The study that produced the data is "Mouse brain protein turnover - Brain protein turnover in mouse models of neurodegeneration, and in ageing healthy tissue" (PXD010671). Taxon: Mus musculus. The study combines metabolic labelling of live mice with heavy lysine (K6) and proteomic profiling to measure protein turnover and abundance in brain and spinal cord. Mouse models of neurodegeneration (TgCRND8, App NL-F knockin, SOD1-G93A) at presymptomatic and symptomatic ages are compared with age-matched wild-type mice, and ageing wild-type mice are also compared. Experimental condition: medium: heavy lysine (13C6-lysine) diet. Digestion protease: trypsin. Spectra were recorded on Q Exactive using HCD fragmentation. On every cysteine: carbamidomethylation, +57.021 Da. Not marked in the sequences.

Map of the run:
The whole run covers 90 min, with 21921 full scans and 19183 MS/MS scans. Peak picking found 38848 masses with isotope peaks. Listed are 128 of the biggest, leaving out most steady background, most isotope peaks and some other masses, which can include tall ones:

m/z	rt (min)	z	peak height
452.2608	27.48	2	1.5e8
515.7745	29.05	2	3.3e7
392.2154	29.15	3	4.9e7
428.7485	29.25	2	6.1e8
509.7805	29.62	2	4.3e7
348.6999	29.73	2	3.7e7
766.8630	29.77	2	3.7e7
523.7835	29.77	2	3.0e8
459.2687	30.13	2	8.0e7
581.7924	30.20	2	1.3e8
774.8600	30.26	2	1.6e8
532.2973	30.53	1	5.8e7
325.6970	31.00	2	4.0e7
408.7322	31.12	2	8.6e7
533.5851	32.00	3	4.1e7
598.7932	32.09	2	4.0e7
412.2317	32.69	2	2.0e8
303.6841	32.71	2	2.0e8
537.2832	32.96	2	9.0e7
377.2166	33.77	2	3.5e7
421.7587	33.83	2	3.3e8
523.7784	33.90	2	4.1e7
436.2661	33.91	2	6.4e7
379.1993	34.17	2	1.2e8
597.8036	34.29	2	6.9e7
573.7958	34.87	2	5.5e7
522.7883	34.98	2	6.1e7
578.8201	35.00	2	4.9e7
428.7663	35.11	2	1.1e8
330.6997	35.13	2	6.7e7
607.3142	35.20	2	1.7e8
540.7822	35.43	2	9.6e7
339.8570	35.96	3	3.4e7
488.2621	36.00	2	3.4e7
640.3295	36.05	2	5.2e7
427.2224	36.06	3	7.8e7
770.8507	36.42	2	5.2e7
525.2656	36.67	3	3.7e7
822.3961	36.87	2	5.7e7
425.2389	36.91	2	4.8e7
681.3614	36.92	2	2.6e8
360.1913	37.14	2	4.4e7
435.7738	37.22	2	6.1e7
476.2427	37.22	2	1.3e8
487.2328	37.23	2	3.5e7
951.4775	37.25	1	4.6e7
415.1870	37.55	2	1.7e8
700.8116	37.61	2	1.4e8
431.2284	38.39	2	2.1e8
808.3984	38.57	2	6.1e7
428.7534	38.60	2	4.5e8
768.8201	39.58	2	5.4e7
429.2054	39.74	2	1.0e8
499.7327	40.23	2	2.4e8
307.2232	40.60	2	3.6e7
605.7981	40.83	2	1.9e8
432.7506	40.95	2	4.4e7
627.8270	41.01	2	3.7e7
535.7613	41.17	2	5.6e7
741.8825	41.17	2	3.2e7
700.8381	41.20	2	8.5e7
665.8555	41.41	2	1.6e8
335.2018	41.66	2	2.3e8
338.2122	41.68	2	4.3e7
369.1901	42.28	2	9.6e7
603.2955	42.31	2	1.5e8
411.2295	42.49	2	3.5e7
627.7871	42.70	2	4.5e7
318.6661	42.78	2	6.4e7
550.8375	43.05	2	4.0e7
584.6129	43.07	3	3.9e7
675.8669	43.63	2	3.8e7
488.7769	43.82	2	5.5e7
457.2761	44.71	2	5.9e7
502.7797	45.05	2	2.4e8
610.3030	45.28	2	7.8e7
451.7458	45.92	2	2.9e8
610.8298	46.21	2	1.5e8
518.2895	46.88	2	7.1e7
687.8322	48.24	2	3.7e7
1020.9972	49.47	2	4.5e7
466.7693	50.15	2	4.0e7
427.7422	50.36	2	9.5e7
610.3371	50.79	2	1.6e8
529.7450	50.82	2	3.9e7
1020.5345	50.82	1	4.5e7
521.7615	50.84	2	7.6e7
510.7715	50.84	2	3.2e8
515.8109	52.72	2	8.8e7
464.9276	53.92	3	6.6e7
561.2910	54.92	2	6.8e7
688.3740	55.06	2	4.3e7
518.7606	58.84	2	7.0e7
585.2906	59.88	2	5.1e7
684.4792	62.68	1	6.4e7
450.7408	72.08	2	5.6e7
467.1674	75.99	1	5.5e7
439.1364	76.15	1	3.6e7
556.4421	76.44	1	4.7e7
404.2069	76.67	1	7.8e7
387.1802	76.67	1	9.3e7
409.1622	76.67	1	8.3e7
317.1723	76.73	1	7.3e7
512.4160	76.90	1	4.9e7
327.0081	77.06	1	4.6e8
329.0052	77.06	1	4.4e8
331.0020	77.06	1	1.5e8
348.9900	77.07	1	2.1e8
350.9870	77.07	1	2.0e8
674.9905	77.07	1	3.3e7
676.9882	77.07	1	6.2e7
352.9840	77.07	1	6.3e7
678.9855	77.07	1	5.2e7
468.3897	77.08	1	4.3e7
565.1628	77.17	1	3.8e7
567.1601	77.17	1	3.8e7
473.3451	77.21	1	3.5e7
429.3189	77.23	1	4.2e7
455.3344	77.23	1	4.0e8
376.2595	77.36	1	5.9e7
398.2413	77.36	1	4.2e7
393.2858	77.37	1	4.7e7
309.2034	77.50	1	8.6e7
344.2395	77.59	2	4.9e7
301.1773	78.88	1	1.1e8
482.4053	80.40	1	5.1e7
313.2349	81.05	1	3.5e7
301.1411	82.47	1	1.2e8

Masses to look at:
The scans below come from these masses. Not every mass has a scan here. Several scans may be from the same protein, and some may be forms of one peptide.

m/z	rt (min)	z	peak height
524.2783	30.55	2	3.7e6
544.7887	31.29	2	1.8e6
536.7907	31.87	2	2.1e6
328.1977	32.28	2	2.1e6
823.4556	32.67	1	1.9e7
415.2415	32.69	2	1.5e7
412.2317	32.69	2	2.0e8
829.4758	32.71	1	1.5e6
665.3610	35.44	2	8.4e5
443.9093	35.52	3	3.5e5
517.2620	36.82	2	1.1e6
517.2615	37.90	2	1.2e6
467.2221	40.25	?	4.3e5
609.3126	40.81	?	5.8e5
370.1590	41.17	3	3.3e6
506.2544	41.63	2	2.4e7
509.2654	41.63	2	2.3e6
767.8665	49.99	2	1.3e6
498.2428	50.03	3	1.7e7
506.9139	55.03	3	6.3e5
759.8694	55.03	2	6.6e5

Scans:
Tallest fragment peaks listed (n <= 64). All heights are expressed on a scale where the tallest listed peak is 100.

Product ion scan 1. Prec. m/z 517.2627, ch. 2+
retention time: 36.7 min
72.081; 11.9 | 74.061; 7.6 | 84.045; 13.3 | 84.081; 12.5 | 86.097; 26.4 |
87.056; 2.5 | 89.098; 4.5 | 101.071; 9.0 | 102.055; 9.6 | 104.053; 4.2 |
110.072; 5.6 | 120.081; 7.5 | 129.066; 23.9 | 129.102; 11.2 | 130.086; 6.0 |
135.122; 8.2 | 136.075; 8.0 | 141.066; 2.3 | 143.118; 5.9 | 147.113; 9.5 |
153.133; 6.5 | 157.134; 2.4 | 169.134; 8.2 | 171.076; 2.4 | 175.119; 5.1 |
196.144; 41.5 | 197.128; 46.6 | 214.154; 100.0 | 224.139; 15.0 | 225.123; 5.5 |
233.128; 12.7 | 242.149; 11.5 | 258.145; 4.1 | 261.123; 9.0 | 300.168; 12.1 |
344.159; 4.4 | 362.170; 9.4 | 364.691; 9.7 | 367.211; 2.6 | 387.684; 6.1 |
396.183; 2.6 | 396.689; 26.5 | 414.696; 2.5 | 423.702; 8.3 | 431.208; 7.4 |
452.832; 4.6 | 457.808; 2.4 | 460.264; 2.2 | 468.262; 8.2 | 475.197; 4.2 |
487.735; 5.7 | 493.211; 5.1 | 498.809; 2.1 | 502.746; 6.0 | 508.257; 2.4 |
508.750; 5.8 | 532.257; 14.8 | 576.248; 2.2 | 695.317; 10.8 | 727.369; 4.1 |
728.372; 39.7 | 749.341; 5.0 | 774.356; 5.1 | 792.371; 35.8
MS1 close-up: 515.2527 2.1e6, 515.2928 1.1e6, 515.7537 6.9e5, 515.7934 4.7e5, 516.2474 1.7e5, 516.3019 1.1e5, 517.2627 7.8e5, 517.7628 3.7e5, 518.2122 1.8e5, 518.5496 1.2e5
Peptide: QIPYTMM[Oxidation]K[Label:13C(6)], probability 95%
Marked peaks: 153.133 is y1, 300.168 is y2, 431.208 is y3, 532.257 is y4, 695.317 is y5, 792.371 is y6, 396.689 is y6++, 242.149 is b2, 135.122 is y1-H2O, 367.211 is y3-CH4SO, 728.372 is y6-CH4SO, 774.356 is y6-H2O, 364.691 is y6-CH4SO++, 387.684 is y6-H2O++, 224.139 is b2-H2O, 225.123 is b2-NH3, 101.071 is a1, 214.154 is a2, 508.257 is precursor-H2O++, 508.750 is precursor-NH3++, 233.128 is internal PY-CO, 261.123 is internal PY, 344.159 is internal PYT-H2O, 362.170 is internal PYT, 493.211 is internal PYTM, 74.061 is imm. T, 84.045 is imm. Q-NH3, 86.097 is imm. L/I, 104.053 is imm. M, 136.075 is imm. Y

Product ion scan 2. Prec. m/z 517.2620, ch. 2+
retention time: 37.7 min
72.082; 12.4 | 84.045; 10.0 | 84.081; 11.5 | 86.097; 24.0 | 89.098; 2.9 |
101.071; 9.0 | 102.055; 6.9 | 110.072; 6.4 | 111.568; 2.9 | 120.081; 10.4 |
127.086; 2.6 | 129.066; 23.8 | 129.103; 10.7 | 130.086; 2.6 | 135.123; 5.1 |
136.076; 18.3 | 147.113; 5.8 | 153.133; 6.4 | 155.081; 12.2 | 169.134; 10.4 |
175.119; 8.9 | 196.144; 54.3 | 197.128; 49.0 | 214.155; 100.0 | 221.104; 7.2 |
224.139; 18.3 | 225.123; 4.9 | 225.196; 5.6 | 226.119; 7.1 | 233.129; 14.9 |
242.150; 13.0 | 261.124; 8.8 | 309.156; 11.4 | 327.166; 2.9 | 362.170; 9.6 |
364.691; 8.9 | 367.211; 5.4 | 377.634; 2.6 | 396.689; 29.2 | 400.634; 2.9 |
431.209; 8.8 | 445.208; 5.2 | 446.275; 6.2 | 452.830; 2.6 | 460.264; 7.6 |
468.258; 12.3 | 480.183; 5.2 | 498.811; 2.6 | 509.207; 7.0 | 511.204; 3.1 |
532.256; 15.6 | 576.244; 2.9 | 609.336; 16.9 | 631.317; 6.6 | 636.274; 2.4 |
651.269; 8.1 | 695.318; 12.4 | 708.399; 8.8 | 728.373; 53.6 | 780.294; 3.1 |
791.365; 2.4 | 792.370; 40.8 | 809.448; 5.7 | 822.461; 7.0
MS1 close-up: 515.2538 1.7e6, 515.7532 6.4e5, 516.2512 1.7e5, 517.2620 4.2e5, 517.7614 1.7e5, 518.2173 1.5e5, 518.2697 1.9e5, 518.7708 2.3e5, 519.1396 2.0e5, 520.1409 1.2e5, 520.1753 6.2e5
Peptide: QIPYTMM[Oxidation]K[Label:13C(6)], probability 50%; else QIPYTM[Oxidation]MK[Label:13C(6)], probability 50%
Marked peaks for the leading candidate: 153.133 is y1, 431.209 is y3, 532.256 is y4, 695.318 is y5, 792.370 is y6, 396.689 is y6++, 242.150 is b2, 135.123 is y1-H2O, 367.211 is y3-CH4SO, 468.258 is y4-CH4SO, 631.317 is y5-CH4SO, 728.373 is y6-CH4SO, 364.691 is y6-CH4SO++, 224.139 is b2-H2O, 225.123 is b2-NH3, 101.071 is a1, 214.155 is a2, 362.170 is internal PYT, 84.045 is imm. Q-NH3, 86.097 is imm. L/I, 136.076 is imm. Y

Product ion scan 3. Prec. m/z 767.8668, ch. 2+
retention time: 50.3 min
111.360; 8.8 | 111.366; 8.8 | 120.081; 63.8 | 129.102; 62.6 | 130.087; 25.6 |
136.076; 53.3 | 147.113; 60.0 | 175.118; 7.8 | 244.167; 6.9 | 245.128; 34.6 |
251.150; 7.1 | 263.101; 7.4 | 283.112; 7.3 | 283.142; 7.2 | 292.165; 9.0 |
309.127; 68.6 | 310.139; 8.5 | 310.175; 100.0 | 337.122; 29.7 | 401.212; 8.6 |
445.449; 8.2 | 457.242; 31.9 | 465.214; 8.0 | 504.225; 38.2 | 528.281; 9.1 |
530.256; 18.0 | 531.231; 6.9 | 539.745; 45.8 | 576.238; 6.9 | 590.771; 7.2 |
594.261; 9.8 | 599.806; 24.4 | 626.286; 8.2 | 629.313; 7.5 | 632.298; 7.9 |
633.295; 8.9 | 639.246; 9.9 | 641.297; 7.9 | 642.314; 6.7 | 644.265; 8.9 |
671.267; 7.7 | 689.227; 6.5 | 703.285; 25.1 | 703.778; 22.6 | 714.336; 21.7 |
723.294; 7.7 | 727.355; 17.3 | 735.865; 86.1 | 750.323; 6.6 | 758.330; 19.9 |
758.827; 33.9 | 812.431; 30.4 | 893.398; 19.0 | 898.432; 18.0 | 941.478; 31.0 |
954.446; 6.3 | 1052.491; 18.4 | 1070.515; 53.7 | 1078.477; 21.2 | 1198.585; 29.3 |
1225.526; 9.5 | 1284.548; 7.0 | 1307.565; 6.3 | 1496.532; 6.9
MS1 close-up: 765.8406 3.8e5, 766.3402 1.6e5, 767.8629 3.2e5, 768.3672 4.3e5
Peptide: [Acetyl]-MYKEEGLNAFYK, probability 85%; else another sequence or form, probability 15%
Marked peaks: 147.113 is y1, 310.175 is y2, 457.242 is y3, 528.281 is y4, 642.314 is y5, 812.431 is y7, 941.478 is y8, 1070.515 is y9, 599.806 is y10++, 337.122 is b2, 465.214 is b3, 594.261 is b4, 723.294 is b5, 893.398 is b7, 504.225 is b8++, 1078.477 is b9, 539.745 is b9++, 129.102 is y1-H2O, 130.087 is y1-NH3, 292.165 is y2-H2O, 1052.491 is y9-H2O, 576.238 is b4-H2O, 531.231 is b9-NH3++, 309.127 is a2, 120.081 is imm. F, 136.076 is imm. Y

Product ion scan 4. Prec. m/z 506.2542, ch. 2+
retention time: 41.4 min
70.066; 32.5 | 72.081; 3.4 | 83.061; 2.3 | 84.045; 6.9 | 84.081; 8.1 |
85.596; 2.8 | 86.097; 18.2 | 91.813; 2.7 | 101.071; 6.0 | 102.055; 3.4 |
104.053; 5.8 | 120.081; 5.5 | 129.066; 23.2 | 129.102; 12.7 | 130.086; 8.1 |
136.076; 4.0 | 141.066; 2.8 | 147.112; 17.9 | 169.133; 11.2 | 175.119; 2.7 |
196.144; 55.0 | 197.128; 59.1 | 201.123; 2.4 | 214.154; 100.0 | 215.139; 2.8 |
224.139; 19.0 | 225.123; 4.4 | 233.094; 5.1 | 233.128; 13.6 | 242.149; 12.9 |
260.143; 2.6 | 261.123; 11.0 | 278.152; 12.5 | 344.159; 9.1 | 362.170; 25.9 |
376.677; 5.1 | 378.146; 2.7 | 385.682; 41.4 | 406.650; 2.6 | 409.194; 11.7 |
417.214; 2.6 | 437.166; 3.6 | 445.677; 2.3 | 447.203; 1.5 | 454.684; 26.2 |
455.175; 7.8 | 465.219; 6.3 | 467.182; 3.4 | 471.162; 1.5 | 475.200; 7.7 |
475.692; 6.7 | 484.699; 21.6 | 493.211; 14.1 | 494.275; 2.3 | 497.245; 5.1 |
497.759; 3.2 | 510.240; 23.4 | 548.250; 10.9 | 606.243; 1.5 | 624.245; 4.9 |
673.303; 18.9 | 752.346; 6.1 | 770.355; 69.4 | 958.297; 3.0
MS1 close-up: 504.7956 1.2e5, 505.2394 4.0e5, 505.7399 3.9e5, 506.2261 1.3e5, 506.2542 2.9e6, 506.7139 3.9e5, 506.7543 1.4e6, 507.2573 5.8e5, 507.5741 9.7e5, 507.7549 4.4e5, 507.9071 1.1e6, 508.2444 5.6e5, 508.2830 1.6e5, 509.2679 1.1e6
Against scan 1, this peptide measures about 22.02 Da lighter. Recurring here: that scan's b2. Moved by the same mass: scan 1's y2 to 278.152, y3 to 409.194, y4 to 510.240, y5 to 673.303, y6 to 770.355.
Peptide: QIPYTMMK, probability 99%
Marked peaks: 147.112 is y1, 278.152 is y2, 409.194 is y3, 510.240 is y4, 673.303 is y5, 770.355 is y6, 385.682 is y6++, 242.149 is b2, 129.102 is y1-H2O, 130.086 is y1-NH3, 260.143 is y2-H2O, 261.123 is y2-NH3, 493.211 is y4-NH3, 752.346 is y6-H2O, 376.677 is y6-H2O++, 224.139 is b2-H2O, 225.123 is b2-NH3, 101.071 is a1, 214.154 is a2, 497.245 is precursor-H2O++, 233.094 is internal TM, 344.159 is internal PYT-H2O, 362.170 is internal PYT, 70.066 is imm. P, 84.045 is imm. Q-NH3, 84.081 is imm. K-NH3, 86.097 is imm. L/I, 104.053 is imm. M, 136.076 is imm. Y

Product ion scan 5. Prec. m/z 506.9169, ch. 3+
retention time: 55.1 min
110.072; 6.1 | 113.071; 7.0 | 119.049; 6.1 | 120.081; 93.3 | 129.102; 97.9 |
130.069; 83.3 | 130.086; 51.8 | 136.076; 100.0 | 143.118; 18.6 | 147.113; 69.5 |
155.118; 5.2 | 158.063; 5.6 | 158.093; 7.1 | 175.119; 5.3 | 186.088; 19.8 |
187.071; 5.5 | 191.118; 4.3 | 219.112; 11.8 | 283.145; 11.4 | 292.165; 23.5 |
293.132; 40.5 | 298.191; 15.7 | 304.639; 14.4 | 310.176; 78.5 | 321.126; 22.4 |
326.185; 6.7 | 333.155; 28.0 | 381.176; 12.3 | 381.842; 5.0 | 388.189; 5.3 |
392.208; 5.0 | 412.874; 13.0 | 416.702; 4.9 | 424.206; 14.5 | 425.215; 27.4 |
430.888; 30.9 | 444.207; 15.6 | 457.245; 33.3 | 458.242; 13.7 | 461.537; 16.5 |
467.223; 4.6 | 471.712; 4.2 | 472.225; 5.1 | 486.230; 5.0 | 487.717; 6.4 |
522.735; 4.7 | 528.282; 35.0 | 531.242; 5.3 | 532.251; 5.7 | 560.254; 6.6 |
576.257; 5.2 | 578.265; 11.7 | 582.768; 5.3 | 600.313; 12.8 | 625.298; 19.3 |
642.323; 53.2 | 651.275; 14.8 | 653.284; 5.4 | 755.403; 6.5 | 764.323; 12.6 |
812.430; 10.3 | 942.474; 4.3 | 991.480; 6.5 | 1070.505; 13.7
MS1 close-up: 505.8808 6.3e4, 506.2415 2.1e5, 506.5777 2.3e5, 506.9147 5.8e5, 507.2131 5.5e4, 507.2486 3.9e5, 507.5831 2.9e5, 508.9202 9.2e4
Against scan 3, this peptide measures about 15.99 Da lighter. The peaks in common include scan 3's y1, y2, y3, y4, y5, y7 and y9. Moved by the same mass: scan 3's b2 to 321.126, b4 to 578.265.
Peptide: [Delta:H(2)C(2)]-MYKEEGLNAFYK, probability 90%
Marked peaks: 147.113 is y1, 310.176 is y2, 457.245 is y3, 528.282 is y4, 642.323 is y5, 755.403 is y6, 812.430 is y7, 1070.505 is y9, 158.063 is b1, 321.126 is b2, 578.265 is b4, 764.323 is b6, 129.102 is y1-H2O, 130.086 is y1-NH3, 292.165 is y2-H2O, 625.298 is y5-NH3, 560.254 is b4-H2O, 487.717 is b8-NH3++, 130.069 is a1, 293.132 is a2, 158.093 is internal NA-CO, 186.088 is internal NA, 187.071 is internal EG, 191.118 is internal AF-CO, 219.112 is internal AF, 333.155 is internal NAF, 444.207 is internal KEEG, 120.081 is imm. F, 136.076 is imm. Y

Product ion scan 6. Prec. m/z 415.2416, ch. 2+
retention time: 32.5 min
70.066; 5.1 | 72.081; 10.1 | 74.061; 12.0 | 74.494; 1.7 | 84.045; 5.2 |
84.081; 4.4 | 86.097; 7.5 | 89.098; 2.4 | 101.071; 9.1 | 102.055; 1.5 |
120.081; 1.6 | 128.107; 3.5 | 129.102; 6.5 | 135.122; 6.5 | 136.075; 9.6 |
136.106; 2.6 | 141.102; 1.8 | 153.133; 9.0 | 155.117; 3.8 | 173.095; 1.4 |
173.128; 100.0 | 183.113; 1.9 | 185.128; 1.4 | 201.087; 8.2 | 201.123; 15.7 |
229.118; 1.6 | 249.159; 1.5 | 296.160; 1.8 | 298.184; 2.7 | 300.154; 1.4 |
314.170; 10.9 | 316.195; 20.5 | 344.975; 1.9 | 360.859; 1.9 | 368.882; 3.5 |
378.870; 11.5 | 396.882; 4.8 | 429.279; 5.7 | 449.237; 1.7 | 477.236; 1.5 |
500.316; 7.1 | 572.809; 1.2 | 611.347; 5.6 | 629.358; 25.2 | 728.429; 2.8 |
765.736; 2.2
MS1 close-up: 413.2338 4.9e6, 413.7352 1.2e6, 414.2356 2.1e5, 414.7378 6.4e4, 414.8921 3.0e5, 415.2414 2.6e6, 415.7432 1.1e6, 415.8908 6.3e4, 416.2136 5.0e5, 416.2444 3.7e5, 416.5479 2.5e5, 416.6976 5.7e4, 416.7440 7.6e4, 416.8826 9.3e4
Peptide: TVEALYK[Label:13C(6)], probability 99%
Marked peaks: 153.133 is y1, 316.195 is y2, 429.279 is y3, 500.316 is y4, 629.358 is y5, 728.429 is y6, 201.123 is b2, 135.122 is y1-H2O, 136.106 is y1-NH3, 298.184 is y2-H2O, 611.347 is y5-H2O, 183.113 is b2-H2O, 74.061 is a1, 173.128 is a2, 185.128 is internal AL, 201.087 is internal EA, 229.118 is internal VE, 296.160 is internal EAL-H2O, 300.154 is internal VEA, 314.170 is internal EAL, 477.236 is internal EALY, 72.081 is imm. V, 84.045 is imm. E-H2O, 86.097 is imm. L/I, 102.055 is imm. E, 136.075 is imm. Y

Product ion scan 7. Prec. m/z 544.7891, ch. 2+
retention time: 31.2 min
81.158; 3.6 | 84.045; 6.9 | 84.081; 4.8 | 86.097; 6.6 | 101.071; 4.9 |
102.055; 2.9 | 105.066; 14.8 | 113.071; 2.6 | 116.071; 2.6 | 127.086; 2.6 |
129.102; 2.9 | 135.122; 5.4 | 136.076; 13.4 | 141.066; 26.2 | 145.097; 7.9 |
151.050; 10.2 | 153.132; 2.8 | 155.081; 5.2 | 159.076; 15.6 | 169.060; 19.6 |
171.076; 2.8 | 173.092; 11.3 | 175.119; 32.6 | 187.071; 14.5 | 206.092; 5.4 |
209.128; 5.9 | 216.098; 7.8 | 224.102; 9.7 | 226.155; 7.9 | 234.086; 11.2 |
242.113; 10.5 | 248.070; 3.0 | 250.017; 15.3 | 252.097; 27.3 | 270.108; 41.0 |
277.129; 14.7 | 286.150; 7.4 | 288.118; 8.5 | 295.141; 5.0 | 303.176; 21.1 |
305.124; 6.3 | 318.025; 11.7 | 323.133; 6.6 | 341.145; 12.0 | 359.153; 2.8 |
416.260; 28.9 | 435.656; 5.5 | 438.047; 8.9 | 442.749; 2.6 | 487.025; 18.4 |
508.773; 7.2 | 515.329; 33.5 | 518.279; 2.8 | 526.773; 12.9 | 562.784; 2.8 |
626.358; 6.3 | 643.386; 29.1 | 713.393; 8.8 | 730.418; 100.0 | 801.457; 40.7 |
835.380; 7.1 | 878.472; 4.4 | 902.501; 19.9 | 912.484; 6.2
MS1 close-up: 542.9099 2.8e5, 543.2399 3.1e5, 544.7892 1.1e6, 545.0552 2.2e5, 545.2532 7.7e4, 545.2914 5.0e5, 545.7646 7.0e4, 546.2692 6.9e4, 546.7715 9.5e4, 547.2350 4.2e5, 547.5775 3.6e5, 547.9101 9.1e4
Peptide: [Acetyl]-GSTASQVLQR, probability 90%
Marked peaks: 175.119 is y1, 303.176 is y2, 416.260 is y3, 515.329 is y4, 643.386 is y5, 730.418 is y6, 801.457 is y7, 902.501 is y8, 187.071 is b2, 288.118 is b3, 359.153 is b4, 286.150 is y2-NH3, 626.358 is y5-NH3, 713.393 is y6-NH3, 442.749 is y8-H2O++, 169.060 is b2-H2O, 270.108 is b3-H2O, 341.145 is b4-H2O, 159.076 is a2, 145.097 is internal TA-CO, 155.081 is internal TA-H2O, 173.092 is internal TA, 216.098 is internal SQ, 84.045 is imm. Q-NH3, 86.097 is imm. L/I, 101.071 is imm. Q

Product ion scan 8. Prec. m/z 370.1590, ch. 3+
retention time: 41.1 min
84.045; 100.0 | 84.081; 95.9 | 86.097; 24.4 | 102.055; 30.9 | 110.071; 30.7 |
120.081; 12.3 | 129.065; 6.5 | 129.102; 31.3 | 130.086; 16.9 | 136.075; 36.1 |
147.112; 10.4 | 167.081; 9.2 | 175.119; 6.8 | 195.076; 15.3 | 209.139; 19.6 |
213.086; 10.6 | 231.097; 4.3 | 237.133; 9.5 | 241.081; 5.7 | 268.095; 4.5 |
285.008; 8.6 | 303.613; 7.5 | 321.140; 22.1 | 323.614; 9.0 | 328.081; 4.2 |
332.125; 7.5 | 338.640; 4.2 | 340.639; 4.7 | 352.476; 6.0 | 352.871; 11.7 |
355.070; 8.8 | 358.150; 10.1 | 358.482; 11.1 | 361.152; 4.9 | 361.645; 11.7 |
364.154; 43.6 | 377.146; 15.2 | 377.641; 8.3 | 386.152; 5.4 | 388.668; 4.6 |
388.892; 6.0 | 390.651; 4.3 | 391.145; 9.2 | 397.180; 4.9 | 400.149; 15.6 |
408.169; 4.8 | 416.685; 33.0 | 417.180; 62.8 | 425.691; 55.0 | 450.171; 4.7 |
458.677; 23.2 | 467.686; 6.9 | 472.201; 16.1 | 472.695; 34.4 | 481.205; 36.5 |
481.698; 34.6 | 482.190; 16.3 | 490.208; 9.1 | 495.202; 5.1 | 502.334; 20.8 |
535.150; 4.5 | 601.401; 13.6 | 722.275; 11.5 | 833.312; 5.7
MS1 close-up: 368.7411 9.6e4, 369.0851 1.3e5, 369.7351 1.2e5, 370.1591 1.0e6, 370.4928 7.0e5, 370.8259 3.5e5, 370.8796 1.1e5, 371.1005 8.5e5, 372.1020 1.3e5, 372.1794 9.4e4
Peptide: no peptide assigned

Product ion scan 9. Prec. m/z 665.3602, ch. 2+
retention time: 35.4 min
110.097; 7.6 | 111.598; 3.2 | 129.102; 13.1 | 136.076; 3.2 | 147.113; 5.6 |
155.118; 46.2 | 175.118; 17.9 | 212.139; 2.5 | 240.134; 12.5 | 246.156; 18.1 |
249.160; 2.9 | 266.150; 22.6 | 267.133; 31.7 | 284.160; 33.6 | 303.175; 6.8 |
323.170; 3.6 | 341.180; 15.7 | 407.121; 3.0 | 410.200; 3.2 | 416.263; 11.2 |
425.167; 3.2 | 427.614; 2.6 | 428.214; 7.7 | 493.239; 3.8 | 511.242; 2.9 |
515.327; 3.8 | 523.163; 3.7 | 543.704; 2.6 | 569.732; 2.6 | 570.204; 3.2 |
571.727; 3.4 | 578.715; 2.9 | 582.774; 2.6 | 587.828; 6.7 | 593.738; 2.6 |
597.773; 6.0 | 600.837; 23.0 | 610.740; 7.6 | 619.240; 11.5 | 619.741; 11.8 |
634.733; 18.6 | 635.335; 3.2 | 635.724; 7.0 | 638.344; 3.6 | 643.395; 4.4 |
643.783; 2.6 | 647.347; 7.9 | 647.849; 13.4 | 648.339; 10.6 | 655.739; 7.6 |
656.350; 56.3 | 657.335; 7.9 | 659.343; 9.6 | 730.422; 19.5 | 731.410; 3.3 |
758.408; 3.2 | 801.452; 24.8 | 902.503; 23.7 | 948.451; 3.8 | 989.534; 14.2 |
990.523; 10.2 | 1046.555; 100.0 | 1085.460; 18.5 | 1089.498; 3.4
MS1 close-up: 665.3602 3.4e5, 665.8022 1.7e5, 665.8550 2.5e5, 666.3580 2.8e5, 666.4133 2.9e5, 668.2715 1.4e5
Against scan 7, this peptide measures about 241.14 Da heavier. Shared peaks include scan 7's y1, y2, y3, y4, y5, y6, y7 and y8. Moved by the same mass: that scan's b2 to 428.214 (b4 here).
Peptide: [Delta:H(2)C(2)]-EKGSTASQVLQR, probability 85%; else another sequence or form, probability 15%
Marked peaks: 175.118 is y1, 303.175 is y2, 416.263 is y3, 515.327 is y4, 643.395 is y5, 730.422 is y6, 801.452 is y7, 902.503 is y8, 989.534 is y9, 1046.555 is y10, 587.828 is y11++, 284.160 is b2, 341.180 is b3, 428.214 is b4, 266.150 is b2-H2O, 267.133 is b2-NH3, 323.170 is b3-H2O, 410.200 is b4-H2O, 511.242 is b5-H2O, 656.350 is precursor-H2O++

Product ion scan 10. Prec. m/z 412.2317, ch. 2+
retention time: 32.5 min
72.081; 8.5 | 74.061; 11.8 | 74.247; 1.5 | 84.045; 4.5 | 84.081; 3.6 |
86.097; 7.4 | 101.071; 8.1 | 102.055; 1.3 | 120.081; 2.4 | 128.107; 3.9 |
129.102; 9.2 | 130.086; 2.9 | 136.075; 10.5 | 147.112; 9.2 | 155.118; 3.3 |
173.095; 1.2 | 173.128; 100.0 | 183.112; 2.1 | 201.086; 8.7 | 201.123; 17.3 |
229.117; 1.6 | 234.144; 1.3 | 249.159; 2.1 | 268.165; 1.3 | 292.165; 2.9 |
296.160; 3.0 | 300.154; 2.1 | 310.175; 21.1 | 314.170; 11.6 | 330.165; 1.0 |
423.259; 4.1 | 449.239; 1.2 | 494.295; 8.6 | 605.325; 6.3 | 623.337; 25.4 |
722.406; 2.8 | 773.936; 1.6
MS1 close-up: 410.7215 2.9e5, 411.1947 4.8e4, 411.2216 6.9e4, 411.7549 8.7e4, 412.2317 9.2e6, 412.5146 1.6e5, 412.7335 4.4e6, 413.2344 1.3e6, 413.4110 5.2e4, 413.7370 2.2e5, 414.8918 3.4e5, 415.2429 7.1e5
Relative to scan 6, the neutral mass is about 6.02 Da lighter. Recurring here: that scan's b2. Shifted by that mass: that scan's y1 to 147.112, y2 to 310.175, y3 to 423.259, y4 to 494.295, y5 to 623.337.
Peptide: TVEALYK, probability 99%
Marked peaks: 147.112 is y1, 310.175 is y2, 423.259 is y3, 494.295 is y4, 623.337 is y5, 722.406 is y6, 201.123 is b2, 330.165 is b3, 129.102 is y1-H2O, 130.086 is y1-NH3, 292.165 is y2-H2O, 605.325 is y5-H2O, 183.112 is b2-H2O, 74.061 is a1, 173.128 is a2, 201.086 is internal EA, 229.117 is internal VE, 296.160 is internal EAL-H2O, 300.154 is internal VEA, 314.170 is internal EAL, 72.081 is imm. V, 84.045 is imm. E-H2O, 84.081 is imm. K-NH3, 86.097 is imm. L/I, 102.055 is imm. E, 136.075 is imm. Y

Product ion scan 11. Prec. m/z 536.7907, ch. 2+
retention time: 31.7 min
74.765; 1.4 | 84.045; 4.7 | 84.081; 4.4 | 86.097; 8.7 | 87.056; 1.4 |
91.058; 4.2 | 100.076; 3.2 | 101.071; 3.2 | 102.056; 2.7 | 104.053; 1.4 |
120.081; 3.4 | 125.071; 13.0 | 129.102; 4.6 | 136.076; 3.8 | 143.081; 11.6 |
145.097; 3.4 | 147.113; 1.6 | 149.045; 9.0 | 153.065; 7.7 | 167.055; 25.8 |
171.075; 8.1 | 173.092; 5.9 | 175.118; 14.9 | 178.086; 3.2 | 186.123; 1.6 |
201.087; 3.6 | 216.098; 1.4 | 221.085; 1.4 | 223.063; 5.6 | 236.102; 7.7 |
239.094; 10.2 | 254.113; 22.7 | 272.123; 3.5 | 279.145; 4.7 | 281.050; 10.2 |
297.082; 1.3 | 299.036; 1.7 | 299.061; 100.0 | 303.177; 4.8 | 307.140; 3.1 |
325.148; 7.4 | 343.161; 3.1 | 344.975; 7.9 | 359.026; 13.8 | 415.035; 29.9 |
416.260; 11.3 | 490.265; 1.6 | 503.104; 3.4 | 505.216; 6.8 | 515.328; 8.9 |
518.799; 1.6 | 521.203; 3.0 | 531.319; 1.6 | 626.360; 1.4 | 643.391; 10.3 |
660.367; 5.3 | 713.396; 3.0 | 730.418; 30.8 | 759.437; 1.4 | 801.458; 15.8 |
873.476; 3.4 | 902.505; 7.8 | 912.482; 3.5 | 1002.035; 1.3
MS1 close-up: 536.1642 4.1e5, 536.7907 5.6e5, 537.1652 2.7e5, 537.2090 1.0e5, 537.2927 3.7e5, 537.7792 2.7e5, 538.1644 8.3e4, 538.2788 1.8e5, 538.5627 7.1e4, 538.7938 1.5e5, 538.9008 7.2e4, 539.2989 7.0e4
Compared with scan 9, this peptide measures about 257.14 Da lighter. The peaks in common include scan 9's y1, y2, y3, y4, y5, y6, y7 and y8. Shifted by that mass: scan 9's b3 to 84.045 (b1 here), b4 to 171.075 (b2 here).
Peptide: [Delta:H(2)C(2)]-GSTASQVLQR, probability 85%; else another sequence or form, probability 15%
Marked peaks: 175.118 is y1, 303.177 is y2, 416.260 is y3, 515.328 is y4, 643.391 is y5, 730.418 is y6, 801.458 is y7, 902.505 is y8, 84.045 is b1, 171.075 is b2, 272.123 is b3, 343.161 is b4, 626.360 is y5-NH3, 713.396 is y6-NH3, 153.065 is b2-H2O, 254.113 is b3-H2O, 325.148 is b4-H2O, 143.081 is a2, 86.097 is imm. L/I, 101.071 is imm. Q

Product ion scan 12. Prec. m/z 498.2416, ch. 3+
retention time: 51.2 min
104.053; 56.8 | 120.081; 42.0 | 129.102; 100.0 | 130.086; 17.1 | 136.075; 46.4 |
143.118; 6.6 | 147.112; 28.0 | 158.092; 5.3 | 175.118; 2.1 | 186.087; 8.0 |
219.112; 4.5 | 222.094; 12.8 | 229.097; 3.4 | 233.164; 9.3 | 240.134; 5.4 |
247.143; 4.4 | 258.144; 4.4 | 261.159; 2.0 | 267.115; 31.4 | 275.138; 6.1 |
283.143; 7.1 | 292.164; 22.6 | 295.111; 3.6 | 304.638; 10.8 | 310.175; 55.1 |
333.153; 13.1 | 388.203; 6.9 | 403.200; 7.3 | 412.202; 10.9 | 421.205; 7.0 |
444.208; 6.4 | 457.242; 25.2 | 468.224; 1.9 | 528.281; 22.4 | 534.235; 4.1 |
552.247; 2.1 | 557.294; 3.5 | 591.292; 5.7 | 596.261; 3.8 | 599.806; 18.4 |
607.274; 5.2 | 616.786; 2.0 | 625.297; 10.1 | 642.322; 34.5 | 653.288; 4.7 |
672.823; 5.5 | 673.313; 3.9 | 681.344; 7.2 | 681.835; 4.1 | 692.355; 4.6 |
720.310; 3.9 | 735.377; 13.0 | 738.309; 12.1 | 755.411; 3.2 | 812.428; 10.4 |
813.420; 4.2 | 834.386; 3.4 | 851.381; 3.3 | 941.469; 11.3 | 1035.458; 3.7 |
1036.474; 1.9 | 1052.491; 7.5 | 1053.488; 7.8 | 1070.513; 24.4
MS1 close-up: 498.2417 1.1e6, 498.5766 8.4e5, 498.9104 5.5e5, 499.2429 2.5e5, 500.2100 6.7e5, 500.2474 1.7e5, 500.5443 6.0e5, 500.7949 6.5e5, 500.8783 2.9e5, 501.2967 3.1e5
Compared with scan 5, the neutral mass is about 26.03 Da lighter. Recurring here: scan 5's y1, y2, y3, y4, y5, y6, y7 and y9. Moved by the same mass: scan 5's b4 to 552.247, b6 to 738.309.
Peptide: MYKEEGLNAFYK, probability 99%
Marked peaks: 147.112 is y1, 310.175 is y2, 457.242 is y3, 528.281 is y4, 642.322 is y5, 755.411 is y6, 812.428 is y7, 941.469 is y8, 1070.513 is y9, 599.806 is y10++, 681.344 is y11++, 295.111 is b2, 552.247 is b4, 738.309 is b6, 1036.474 is b9, 129.102 is y1-H2O, 130.086 is y1-NH3, 292.164 is y2-H2O, 625.297 is y5-NH3, 1052.491 is y9-H2O, 1053.488 is y9-NH3, 591.292 is y10-NH3++, 672.823 is y11-NH3++, 534.235 is b4-H2O, 267.115 is a2, 158.092 is internal NA-CO, 186.087 is internal NA, 219.112 is internal AF, 240.134 is internal KE-H2O, 258.144 is internal KE, 333.153 is internal NAF, 421.205 is internal YKE, 444.208 is internal KEEG, 104.053 is imm. M, 120.081 is imm. F, 136.075 is imm. Y

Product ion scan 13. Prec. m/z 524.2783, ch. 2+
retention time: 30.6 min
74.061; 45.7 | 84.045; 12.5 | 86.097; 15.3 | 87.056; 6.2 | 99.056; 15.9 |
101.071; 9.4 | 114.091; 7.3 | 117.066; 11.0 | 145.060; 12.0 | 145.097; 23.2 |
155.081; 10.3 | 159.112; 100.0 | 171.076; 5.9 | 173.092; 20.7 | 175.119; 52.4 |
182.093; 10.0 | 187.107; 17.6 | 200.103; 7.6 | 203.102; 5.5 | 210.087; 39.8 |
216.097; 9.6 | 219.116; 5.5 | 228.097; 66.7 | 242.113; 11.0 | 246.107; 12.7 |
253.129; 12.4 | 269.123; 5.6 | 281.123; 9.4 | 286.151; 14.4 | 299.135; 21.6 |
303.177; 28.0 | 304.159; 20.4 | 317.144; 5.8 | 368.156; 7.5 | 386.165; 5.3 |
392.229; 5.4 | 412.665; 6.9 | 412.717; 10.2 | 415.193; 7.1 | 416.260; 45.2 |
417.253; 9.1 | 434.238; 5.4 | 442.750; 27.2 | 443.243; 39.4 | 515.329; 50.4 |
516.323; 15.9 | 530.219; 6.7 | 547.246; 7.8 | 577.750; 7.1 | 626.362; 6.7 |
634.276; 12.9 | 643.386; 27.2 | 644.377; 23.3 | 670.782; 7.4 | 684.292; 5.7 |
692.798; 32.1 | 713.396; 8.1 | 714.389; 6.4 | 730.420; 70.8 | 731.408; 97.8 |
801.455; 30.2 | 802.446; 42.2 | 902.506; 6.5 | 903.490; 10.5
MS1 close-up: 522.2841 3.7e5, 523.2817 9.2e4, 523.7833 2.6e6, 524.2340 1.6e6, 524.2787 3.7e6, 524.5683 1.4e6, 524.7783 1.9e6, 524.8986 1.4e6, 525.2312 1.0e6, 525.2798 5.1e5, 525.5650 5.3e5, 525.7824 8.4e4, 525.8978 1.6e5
Peptide: GSTASQVLQR picked at isotope +1, probability 85%; else another sequence or form, probability 15%
Marked peaks: 175.119 is y1, 303.177 is y2, 416.260 is y3, 515.329 is y4, 643.386 is y5, 730.420 is y6, 801.455 is y7, 902.506 is y8, 145.060 is b2, 246.107 is b3, 317.144 is b4, 286.151 is y2-NH3, 626.362 is y5-NH3, 713.396 is y6-NH3, 392.229 is y7-H2O++, 442.750 is y8-H2O++, 443.243 is y8-NH3++, 228.097 is b3-H2O, 299.135 is b4-H2O, 386.165 is b5-H2O, 117.066 is a2, 145.097 is internal TA-CO, 155.081 is internal TA-H2O, 173.092 is internal TA, 216.097 is internal SQ, 74.061 is imm. T, 84.045 is imm. Q-NH3, 86.097 is imm. L/I, 101.071 is imm. Q

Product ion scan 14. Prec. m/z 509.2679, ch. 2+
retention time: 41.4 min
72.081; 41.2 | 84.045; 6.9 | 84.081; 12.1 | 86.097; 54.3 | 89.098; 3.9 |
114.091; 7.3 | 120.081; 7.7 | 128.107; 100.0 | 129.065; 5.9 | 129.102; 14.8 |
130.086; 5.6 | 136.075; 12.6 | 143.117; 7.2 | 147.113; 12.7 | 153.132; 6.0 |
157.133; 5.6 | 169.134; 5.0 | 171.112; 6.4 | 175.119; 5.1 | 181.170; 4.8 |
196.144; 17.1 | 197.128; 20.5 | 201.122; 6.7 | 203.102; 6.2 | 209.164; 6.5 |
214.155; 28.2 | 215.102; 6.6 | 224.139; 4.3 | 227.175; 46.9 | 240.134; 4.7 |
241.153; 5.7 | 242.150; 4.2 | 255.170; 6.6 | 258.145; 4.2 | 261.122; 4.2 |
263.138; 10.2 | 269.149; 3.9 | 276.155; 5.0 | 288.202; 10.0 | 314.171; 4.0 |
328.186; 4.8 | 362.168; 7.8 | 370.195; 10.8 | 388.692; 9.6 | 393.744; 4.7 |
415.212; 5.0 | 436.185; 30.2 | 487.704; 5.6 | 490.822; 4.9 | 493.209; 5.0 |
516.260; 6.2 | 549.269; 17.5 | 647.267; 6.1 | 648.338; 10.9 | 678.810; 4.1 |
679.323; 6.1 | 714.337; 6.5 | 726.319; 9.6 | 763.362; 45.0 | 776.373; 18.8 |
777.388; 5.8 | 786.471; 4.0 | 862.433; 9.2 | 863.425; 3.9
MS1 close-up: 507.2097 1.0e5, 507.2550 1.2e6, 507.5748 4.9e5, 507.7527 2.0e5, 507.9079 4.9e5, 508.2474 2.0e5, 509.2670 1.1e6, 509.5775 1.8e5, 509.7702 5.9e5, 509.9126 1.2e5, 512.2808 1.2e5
Compared with scan 4, this peptide measures about 6.03 Da heavier. Recurring here: that scan's b2. Shifted by that mass, divided by the ion's charge: scan 4's y3 to 415.212, y4 to 516.260, y5 to 679.323, y6 to 776.373, y6++ to 388.692.
Peptide: QIPYTMMK[Label:13C(6)], probability 65%; else another sequence or form, probability 35%
Marked peaks: 153.132 is y1, 415.212 is y3, 516.260 is y4, 679.323 is y5, 776.373 is y6, 388.692 is y6++, 242.150 is b2, 224.139 is b2-H2O, 214.155 is a2, 362.168 is internal PYT, 493.209 is internal PYTM, 84.045 is imm. Q-NH3, 86.097 is imm. L/I, 136.075 is imm. Y

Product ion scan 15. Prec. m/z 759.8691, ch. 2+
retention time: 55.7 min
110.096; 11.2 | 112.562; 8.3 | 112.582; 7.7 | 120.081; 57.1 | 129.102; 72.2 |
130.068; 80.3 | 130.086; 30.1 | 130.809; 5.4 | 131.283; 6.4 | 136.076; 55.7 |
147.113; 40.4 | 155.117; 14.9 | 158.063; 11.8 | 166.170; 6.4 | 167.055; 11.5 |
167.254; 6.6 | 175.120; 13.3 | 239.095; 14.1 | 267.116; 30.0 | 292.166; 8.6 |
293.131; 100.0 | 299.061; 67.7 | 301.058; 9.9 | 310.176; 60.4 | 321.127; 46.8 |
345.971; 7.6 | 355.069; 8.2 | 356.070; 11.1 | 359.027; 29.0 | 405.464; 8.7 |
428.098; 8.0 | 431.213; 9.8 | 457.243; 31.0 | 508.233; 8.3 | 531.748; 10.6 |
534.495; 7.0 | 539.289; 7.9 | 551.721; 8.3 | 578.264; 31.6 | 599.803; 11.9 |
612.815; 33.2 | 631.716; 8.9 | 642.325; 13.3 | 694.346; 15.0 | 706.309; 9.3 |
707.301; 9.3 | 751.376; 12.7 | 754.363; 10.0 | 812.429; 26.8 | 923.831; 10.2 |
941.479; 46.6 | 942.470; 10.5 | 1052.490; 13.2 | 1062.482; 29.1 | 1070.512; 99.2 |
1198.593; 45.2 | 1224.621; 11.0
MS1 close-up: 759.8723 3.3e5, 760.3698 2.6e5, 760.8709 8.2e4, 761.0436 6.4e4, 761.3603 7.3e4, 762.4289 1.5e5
Peptide: [Delta:H(2)C(2)]-MYKEEGLNAFYK, probability 40%; else another sequence or form, probability 60%
Marked peaks: 147.113 is y1, 310.176 is y2, 457.243 is y3, 642.325 is y5, 812.429 is y7, 941.479 is y8, 1070.512 is y9, 1198.593 is y10, 599.803 is y10++, 158.063 is b1, 321.127 is b2, 578.264 is b4, 707.301 is b5, 1062.482 is b9, 531.748 is b9++, 129.102 is y1-H2O, 130.086 is y1-NH3, 292.166 is y2-H2O, 1052.490 is y9-H2O, 431.213 is b3-H2O, 130.068 is a1, 293.131 is a2, 120.081 is imm. F, 136.076 is imm. Y

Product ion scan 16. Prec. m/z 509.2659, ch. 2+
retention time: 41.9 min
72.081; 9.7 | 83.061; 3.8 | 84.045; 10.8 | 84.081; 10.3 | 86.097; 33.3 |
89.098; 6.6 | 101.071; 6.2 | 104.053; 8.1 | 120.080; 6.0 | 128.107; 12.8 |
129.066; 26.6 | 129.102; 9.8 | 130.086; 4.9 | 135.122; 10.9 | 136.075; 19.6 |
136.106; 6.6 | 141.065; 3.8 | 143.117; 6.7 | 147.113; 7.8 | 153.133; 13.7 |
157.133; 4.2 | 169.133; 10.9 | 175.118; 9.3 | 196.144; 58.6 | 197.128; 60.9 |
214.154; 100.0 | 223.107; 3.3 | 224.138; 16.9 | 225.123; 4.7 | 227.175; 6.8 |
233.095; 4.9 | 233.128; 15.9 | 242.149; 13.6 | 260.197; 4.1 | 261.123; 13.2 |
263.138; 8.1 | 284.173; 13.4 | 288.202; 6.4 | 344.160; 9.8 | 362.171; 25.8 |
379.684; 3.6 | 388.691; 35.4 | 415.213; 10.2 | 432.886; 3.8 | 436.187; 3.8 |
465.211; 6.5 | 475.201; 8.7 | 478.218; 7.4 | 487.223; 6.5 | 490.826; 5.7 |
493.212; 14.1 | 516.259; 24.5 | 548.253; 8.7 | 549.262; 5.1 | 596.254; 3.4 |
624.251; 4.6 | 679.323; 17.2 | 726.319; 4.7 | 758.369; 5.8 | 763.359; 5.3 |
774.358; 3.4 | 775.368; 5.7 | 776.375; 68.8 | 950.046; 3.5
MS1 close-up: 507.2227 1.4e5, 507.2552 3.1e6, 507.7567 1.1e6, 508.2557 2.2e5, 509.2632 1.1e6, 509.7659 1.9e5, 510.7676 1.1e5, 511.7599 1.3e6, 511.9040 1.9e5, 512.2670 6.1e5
Relative to scan 4, the neutral mass is about 6.02 Da heavier. Recurring here: that scan's b2. Moved by the same mass: scan 4's y1 to 153.133, y2 to 284.173, y3 to 415.213, y4 to 516.259, y5 to 679.323.
Peptide: QIPYTMMK[Label:13C(6)], probability 99%
Marked peaks: 153.133 is y1, 284.173 is y2, 415.213 is y3, 516.259 is y4, 679.323 is y5, 776.375 is y6, 388.691 is y6++, 242.149 is b2, 135.122 is y1-H2O, 136.106 is y1-NH3, 758.369 is y6-H2O, 379.684 is y6-H2O++, 224.138 is b2-H2O, 225.123 is b2-NH3, 101.071 is a1, 214.154 is a2, 233.095 is internal TM, 233.128 is internal PY-CO, 261.123 is internal PY, 344.160 is internal PYT-H2O, 362.171 is internal PYT, 493.212 is internal PYTM, 624.251 is internal PYTMM, 84.045 is imm. Q-NH3, 86.097 is imm. L/I, 104.053 is imm. M, 136.075 is imm. Y

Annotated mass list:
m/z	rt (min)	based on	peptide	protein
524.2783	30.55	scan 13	GSTASQVLQR picked at isotope +1	Slc25a3
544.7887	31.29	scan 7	[Acetyl]-GSTASQVLQR	Slc25a3
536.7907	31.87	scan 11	[Delta:H(2)C(2)]-GSTASQVLQR	Slc25a3
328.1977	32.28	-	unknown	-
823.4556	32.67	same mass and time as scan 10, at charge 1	TVEALYK	Slc25a3
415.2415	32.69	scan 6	TVEALYK[Label:13C(6)]	Slc25a3
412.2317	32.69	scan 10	TVEALYK	Slc25a3
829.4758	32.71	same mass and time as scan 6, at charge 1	TVEALYK[Label:13C(6)]	Slc25a3
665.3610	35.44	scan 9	[Delta:H(2)C(2)]-EKGSTASQVLQR	Slc25a3
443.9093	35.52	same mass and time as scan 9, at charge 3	[Delta:H(2)C(2)]-EKGSTASQVLQR	Slc25a3
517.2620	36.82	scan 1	QIPYTMM[Oxidation]K[Label:13C(6)]	Slc25a3
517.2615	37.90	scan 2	QIPYTMM[Oxidation]K[Label:13C(6)] (site uncertain)	Slc25a3
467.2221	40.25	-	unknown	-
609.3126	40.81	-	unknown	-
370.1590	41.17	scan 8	unknown	-
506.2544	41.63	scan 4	QIPYTMMK	Slc25a3
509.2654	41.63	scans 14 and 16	QIPYTMMK[Label:13C(6)]	Slc25a3
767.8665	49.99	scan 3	[Acetyl]-MYKEEGLNAFYK	Slc25a3
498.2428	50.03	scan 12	MYKEEGLNAFYK	Slc25a3
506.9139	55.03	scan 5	[Delta:H(2)C(2)]-MYKEEGLNAFYK	Slc25a3
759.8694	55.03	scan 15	[Delta:H(2)C(2)]-MYKEEGLNAFYK (only a guess)	Slc25a3, if the peptide is right

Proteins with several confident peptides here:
- Scans 1, 2, 3, 4, 5, 6, 7, 9, 10, 11, 12, 13 and 16: 5 peptides of Solute carrier family 25 member 3 (Slc25a3, Q8VEM8). These scans cover residues 202-213, 222-229, 236-242 and 289-300 of its 357 residues. Scans 14 and 15 may belong here too.